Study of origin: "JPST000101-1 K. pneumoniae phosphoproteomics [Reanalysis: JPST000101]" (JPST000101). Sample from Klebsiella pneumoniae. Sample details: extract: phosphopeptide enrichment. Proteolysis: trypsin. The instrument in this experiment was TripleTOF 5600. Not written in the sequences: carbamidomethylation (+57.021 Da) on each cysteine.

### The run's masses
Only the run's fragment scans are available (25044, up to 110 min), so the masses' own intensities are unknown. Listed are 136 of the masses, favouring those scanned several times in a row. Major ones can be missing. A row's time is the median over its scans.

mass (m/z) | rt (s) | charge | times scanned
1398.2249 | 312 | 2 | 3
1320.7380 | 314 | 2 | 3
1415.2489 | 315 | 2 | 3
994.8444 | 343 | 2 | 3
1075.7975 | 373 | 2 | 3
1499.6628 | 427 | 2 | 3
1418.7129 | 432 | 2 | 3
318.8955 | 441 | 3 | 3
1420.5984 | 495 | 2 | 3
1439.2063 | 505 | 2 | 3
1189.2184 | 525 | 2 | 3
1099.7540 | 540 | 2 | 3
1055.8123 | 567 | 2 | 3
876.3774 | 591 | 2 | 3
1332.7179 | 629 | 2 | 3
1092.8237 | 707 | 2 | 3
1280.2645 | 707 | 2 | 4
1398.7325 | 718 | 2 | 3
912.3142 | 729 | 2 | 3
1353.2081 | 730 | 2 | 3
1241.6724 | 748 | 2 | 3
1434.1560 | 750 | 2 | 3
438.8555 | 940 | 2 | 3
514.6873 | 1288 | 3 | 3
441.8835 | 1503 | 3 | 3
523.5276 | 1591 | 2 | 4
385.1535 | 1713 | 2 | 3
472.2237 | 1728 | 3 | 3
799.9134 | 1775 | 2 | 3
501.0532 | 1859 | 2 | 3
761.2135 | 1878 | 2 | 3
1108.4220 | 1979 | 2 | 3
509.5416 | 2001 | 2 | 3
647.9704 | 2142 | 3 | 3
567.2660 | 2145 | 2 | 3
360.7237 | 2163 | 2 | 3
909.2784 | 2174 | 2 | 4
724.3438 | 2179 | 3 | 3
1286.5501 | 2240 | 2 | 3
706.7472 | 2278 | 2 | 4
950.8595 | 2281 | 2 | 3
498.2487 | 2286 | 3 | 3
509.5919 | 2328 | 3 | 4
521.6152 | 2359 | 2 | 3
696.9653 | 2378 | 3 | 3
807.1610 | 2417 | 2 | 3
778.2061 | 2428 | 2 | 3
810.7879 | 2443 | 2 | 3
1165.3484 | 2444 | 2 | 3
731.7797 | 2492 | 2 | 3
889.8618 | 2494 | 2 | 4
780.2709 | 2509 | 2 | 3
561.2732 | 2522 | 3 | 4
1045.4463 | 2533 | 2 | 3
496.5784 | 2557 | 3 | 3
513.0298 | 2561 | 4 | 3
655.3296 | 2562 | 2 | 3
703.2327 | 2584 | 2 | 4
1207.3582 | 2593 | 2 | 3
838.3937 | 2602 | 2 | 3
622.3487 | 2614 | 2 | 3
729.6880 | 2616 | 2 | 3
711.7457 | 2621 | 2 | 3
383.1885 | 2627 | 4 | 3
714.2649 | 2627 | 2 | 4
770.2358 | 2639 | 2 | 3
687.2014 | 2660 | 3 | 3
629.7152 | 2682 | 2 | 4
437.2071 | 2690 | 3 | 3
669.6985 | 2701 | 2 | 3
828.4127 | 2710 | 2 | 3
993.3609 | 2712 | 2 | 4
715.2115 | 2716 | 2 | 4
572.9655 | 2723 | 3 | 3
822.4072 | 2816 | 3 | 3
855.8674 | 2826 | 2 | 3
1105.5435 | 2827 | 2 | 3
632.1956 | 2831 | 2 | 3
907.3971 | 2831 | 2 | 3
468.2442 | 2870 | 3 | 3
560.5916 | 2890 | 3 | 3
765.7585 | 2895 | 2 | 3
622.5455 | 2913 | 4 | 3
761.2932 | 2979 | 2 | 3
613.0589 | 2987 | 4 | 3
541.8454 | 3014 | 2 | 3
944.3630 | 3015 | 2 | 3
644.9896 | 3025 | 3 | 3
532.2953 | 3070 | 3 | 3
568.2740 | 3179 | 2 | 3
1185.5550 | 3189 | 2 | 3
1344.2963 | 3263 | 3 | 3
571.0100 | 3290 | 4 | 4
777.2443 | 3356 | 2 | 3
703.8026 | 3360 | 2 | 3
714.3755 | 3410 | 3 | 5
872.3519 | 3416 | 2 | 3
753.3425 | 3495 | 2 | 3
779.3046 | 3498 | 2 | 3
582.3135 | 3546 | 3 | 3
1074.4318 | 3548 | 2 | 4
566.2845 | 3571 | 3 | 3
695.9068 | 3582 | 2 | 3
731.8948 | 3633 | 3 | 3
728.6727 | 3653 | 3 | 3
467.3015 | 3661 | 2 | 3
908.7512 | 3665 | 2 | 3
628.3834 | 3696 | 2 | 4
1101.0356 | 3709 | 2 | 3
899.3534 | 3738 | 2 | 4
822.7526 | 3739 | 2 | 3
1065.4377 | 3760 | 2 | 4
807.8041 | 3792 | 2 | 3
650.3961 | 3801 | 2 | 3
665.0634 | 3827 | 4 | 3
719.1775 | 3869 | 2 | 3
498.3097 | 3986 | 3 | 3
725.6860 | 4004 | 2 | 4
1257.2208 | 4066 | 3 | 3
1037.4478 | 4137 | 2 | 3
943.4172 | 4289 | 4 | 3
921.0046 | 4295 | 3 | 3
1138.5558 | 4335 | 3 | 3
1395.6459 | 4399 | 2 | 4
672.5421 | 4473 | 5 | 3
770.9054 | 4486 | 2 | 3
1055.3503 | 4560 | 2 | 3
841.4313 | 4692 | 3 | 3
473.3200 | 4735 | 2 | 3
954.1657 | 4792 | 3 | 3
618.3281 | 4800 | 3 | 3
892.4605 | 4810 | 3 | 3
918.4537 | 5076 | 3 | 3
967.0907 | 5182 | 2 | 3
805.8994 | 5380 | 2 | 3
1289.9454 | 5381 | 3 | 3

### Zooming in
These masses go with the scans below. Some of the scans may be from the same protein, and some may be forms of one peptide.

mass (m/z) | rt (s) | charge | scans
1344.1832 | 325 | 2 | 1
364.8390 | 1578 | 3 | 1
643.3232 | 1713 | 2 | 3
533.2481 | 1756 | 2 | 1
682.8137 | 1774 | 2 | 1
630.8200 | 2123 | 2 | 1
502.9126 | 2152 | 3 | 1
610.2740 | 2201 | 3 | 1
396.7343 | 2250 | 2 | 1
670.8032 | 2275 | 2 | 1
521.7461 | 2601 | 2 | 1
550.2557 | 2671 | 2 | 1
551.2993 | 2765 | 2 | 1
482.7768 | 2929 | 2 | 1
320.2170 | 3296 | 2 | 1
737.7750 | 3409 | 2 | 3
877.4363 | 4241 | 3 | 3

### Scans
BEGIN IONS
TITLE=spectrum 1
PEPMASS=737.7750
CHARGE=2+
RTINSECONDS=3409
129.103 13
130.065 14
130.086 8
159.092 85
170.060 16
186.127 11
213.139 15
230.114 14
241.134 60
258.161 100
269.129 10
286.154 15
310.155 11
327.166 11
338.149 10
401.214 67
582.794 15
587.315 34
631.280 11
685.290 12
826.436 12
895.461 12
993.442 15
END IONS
Peak labels: no ion series assigned
Best hit: unassigned

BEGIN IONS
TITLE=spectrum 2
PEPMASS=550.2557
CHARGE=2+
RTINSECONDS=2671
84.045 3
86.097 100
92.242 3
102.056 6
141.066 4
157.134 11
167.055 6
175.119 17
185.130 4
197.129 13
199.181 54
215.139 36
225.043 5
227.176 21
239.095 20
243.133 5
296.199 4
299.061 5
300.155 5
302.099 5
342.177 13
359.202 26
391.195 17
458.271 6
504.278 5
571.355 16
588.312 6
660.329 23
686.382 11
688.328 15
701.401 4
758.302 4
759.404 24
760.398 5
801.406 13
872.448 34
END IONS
Peak labels: {"175.119": "y_1", "391.195": "y_3", "504.278": "y_4", "758.302": "y_6", "243.133": "b_2", "660.329": "y_6-H3PO4", "759.404": "y_7-H3PO4", "102.056": "a_1", "215.139": "a_2", "84.045": "imm. E-H2O", "86.097": "imm. L/I"}
Best hit: ELVS(ph)SLSER [good]

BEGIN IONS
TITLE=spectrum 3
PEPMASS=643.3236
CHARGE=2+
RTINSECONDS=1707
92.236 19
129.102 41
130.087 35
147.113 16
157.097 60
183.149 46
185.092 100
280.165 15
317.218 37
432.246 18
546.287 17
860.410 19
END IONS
Peak labels: {"147.113": "y_1", "317.218": "y_3", "432.246": "y_4", "546.287": "y_5", "860.410": "y_8", "185.092": "b_2", "129.102": "y_1-H2O", "130.087": "y_1-NH3", "280.165": "b_3-H2O", "157.097": "a_2"}
Best hit: SPIQNEANN(deam)GLK [firm]

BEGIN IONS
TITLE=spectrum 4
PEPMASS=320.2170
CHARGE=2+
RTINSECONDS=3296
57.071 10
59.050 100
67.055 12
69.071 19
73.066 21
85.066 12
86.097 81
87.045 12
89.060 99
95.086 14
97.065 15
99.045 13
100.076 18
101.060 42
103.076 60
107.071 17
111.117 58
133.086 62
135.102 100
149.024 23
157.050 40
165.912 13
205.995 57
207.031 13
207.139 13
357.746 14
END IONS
Peak labels: no ion series assigned
Best hit: unidentified

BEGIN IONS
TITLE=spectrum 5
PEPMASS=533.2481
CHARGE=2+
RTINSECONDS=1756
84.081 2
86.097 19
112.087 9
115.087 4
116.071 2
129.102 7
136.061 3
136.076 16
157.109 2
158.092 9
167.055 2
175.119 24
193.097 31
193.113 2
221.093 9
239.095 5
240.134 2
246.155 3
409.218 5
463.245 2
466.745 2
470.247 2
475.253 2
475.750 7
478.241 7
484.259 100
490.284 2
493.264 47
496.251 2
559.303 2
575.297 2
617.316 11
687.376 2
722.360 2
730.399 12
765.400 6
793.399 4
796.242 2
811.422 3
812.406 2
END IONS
Peak labels: {"175.119": "y_1", "246.155": "y_2", "409.218": "y_3", "221.093": "b_2", "490.284": "b_4", "157.109": "y_1-H2O", "158.092": "y_1-NH3", "478.241": "y_4-H3PO4", "559.303": "b_5-H3PO4", "722.360": "b_6-H3PO4", "793.399": "b_7-H3PO4", "193.097": "a_2", "484.259": "precursor-H3PO4++", "86.097": "imm. L/I", "112.087": "imm. R-NH3", "136.076": "imm. Y"}
Best hit: GYIRS(ph)YAR [good]

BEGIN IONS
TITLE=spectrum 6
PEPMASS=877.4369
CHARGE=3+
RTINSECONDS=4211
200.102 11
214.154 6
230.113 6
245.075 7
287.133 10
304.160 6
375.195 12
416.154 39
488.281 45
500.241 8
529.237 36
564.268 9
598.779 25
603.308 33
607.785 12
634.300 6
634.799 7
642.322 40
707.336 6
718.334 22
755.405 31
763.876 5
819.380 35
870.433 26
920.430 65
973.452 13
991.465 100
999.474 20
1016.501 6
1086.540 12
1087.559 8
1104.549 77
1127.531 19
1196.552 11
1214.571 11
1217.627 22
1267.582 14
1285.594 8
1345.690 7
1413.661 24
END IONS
Peak labels: no ion series assigned
Best hit: not identified

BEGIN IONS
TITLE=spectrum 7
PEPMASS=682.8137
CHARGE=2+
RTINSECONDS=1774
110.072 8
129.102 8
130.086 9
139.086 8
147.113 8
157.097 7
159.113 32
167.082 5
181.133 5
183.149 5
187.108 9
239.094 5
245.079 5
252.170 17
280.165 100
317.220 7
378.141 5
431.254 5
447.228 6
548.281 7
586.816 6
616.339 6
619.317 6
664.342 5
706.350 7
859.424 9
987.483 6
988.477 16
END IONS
Peak labels: {"147.113": "y_1", "317.220": "y_3", "616.339": "y_6", "859.424": "y_8", "987.483": "y_9", "378.141": "b_3", "129.102": "y_1-H2O", "130.086": "y_1-NH3", "167.082": "b_2-H3PO4", "280.165": "b_3-H3PO4"}
Best hit: S(ph)PIQNEANNGLK [firm]

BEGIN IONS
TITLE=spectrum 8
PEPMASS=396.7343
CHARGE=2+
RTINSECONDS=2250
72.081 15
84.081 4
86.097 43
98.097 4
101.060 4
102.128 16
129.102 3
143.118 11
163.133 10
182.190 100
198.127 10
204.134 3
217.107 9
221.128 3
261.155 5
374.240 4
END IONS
Peak labels: {"204.134": "y_2", "261.155": "y_3", "374.240": "y_4", "129.102": "y_1-H2O", "143.118": "a_2", "72.081": "imm. V", "84.081": "imm. K-NH3", "86.097": "imm. L/I"}
Best hit: AVTFLGGK [fair]

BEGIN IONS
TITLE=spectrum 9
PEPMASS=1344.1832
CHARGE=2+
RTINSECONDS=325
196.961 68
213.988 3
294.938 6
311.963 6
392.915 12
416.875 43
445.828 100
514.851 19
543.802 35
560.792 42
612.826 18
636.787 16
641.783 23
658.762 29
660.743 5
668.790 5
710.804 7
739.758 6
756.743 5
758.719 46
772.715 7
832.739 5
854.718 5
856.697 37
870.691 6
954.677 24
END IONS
Peak labels: no ion series assigned
Best hit: no peptide assigned

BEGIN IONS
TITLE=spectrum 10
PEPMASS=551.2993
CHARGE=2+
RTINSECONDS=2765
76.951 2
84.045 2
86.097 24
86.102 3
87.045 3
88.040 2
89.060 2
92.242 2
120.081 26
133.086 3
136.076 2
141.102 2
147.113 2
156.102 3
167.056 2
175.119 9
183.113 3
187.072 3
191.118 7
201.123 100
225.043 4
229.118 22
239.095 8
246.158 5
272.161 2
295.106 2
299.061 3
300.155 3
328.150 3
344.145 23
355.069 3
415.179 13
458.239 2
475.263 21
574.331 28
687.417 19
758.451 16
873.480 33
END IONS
Peak labels: {"175.119": "y_1", "246.158": "y_2", "475.263": "y_4", "574.331": "y_5", "687.417": "y_6", "758.451": "y_7", "873.480": "y_8", "229.118": "b_2", "344.145": "b_3", "415.179": "b_4", "458.239": "y_4-NH3", "88.040": "a_1", "201.123": "a_2", "187.072": "int(DA)", "300.155": "int(IDA)", "84.045": "imm. Q-NH3", "86.097": "imm. L/I"}
Best hit: DIDALVTQAR [firm]

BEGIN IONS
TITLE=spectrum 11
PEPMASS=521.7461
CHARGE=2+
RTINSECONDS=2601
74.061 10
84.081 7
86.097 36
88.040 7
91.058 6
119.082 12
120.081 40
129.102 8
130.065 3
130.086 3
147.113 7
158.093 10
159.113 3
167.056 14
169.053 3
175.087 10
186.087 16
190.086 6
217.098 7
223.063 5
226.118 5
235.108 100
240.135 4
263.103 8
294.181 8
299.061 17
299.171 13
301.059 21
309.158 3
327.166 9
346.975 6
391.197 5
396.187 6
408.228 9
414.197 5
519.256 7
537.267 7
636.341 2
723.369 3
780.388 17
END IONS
Peak labels: {"147.113": "y_1", "294.181": "y_2", "408.228": "y_3", "537.267": "y_4", "636.341": "y_5", "723.369": "y_6", "780.388": "y_7", "263.103": "b_2", "129.102": "y_1-H2O", "130.086": "y_1-NH3", "391.197": "y_3-NH3", "519.256": "y_4-H2O", "88.040": "a_1", "235.108": "a_2", "84.081": "imm. K-NH3", "120.081": "imm. F"}
Best hit: DFGSVENFK [firm]

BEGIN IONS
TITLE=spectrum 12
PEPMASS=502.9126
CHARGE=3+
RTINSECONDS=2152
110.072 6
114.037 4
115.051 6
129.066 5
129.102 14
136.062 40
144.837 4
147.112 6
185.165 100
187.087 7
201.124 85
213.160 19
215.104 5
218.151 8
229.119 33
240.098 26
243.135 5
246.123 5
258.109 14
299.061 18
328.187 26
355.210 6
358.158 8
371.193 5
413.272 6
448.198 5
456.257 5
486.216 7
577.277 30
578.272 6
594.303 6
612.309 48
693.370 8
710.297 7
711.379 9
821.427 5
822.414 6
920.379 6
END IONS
Peak labels: {"147.112": "y_1", "218.151": "y_2", "355.210": "y_3", "456.257": "y_4", "213.160": "b_2", "328.187": "b_3", "129.102": "y_1-H2O", "201.124": "y_2-NH3", "612.309": "y_6-H3PO4", "711.379": "y_7-H3PO4", "185.165": "a_2", "215.104": "int(VD)", "229.119": "int(DI)", "240.098": "int(EQ-H2O)", "243.135": "int(IE)", "258.109": "int(EQ)", "371.193": "int(IEQ)", "110.072": "imm. H"}
Best hit: LVDIEQVSS(ph)THAK [tentative]; else LVDIEQVS(ph)STHAK [tentative]

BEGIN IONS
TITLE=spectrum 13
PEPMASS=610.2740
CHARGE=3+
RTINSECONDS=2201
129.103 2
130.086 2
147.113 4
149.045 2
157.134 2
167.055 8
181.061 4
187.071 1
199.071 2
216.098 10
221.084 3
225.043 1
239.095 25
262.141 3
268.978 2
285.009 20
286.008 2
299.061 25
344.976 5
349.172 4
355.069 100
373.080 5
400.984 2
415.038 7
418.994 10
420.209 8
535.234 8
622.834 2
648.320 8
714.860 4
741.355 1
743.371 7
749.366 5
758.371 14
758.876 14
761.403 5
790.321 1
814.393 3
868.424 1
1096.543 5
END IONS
Peak labels: {"147.113": "y_1", "262.141": "y_2", "349.172": "y_3", "420.209": "y_4", "535.234": "y_5", "648.320": "y_6", "761.403": "y_7", "622.834": "y_11++", "216.098": "b_2", "129.103": "y_1-H2O", "130.086": "y_1-NH3", "714.860": "y_13-H3PO4++", "758.371": "y_14-H3PO4++", "199.071": "b_2-NH3", "758.876": "y_14-H3PO4++ isotope"}
Best hit: SQSS(ph)DRAQQILDASDK [good]; else SQS(ph)SDRAQQILDASDK [speculative]

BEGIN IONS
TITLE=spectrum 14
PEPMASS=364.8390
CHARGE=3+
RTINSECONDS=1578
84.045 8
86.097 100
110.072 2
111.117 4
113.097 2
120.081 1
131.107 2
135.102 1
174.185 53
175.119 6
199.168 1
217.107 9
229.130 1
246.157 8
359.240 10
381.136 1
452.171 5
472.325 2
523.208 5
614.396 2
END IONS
Peak labels: {"175.119": "y_1", "246.157": "y_2", "359.240": "y_3", "472.325": "y_4", "614.396": "y_6", "229.130": "y_2-NH3", "381.136": "b_3-H3PO4", "452.171": "b_4-H3PO4", "523.208": "b_5-H3PO4", "86.097": "imm. L/I", "110.072": "imm. H"}
Best hit: T(ph)CHAAIIAR [firm]

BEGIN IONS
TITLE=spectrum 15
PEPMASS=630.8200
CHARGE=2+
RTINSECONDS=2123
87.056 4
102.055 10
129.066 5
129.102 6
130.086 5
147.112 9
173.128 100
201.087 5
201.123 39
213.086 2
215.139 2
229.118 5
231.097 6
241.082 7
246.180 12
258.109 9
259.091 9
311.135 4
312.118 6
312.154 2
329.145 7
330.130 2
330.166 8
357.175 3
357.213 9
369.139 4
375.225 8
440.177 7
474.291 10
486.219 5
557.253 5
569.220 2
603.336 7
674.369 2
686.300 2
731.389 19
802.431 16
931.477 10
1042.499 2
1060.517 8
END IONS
Peak labels: {"147.112": "y_1", "246.180": "y_2", "375.225": "y_3", "474.291": "y_4", "603.336": "y_5", "674.369": "y_6", "731.389": "y_7", "802.431": "y_8", "931.477": "y_9", "1060.517": "y_10", "201.123": "b_2", "330.166": "b_3", "129.102": "y_1-H2O", "130.086": "y_1-NH3", "357.213": "y_3-H2O", "1042.499": "y_10-H2O", "312.154": "b_3-H2O", "173.128": "a_2", "129.066": "int(AG)", "201.087": "int(EA)", "229.118": "int(EV)", "231.097": "int(EE-CO)", "241.082": "int(EE-H2O)", "258.109": "int(EAG)", "259.091": "int(EE)", "312.118": "int(EEA-H2O)", "329.145": "int(EAGA)", "330.130": "int(EEA)", "357.175": "int(GAEV)", "102.055": "imm. E"}
Best hit: SLEEAGAEVEVK [firm]

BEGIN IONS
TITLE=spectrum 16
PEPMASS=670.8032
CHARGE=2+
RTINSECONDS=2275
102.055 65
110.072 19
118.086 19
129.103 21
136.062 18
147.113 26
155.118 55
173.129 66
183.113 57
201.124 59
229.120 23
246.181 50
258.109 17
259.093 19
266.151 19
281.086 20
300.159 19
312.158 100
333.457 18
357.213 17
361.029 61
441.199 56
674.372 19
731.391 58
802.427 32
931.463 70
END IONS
Compared with scan 15, the neutral mass is about 79.97 Da heavier. The peaks in common include scan 15's y_1, y_2, y_6, y_7, y_8 and y_9. Moved by the same mass: scan 15's b_2 to 281.086.
Peak labels: {"147.113": "y_1", "246.181": "y_2", "674.372": "y_6", "731.391": "y_7", "802.427": "y_8", "931.463": "y_9", "281.086": "b_2", "129.103": "y_1-H2O", "357.213": "y_3-H2O", "183.113": "b_2-H3PO4", "312.158": "b_3-H3PO4", "441.199": "b_4-H3PO4", "201.124": "int(EV-CO)", "229.120": "int(EV)", "258.109": "int(EAG)", "259.093": "int(EE)", "102.055": "imm. E"}
Best hit: S(ph)LEEAGAEVEVK [firm]

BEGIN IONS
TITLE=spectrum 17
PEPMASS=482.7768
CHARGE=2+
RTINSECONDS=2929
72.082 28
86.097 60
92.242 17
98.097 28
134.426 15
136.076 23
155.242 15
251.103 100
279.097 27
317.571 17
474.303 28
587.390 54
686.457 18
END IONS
Peak labels: {"474.303": "y_4", "587.390": "y_5", "686.457": "y_6", "279.097": "b_2", "251.103": "a_2", "72.082": "imm. V", "86.097": "imm. L/I", "136.076": "imm. Y"}
Best hit: DYVLVLSR [good]

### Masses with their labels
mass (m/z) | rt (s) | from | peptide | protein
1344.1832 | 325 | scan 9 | unassigned | -
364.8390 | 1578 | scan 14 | T(ph)CHAAIIAR | ppsA
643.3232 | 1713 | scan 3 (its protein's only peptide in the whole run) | SPIQNEANN(deam)GLK | ppiB (rests on one peptide)
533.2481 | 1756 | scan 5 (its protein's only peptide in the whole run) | GYIRS(ph)YAR | rodZ (rests on one peptide)
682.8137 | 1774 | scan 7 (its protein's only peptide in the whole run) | S(ph)PIQNEANNGLK | ppiB (rests on one peptide)
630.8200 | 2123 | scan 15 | SLEEAGAEVEVK | rplL
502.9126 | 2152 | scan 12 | LVDIEQVSS(ph)THAK (site uncertain) | rpoA
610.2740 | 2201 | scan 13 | SQSS(ph)DRAQQILDASDK (site uncertain) | talB
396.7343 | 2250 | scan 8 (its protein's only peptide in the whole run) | AVTFLGGK (uncertain) | Phosphofructokinase (A0A9Q6EZT2), if the peptide is right (rests on one peptide)
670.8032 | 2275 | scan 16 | S(ph)LEEAGAEVEVK | rplL
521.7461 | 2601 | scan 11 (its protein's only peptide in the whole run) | DFGSVENFK | Superoxide dismutase (A0A422Z725) (rests on one peptide)
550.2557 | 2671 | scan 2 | ELVS(ph)SLSER | Protein of uncharacterized function (DUF1451) (A0A2X3DFL9)
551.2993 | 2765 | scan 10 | DIDALVTQAR | Protein of uncharacterized function (DUF1451) (A0A2X3DFL9)
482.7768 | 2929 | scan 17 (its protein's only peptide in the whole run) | DYVLVLSR | ABC transporter, periplasmmic iron binding protein (A0A8B4VJL6) (rests on one peptide)
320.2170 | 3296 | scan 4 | unassigned | -
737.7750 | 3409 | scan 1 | unassigned | -
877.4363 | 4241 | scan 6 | unassigned | -

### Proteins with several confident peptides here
- Scans 2 and 10: 2 peptides of Protein of uncharacterized function (DUF1451) (NCTC9645_03756, A0A2X3DFL9). These scans cover residues 11-19 and 26-35 of its 182 residues.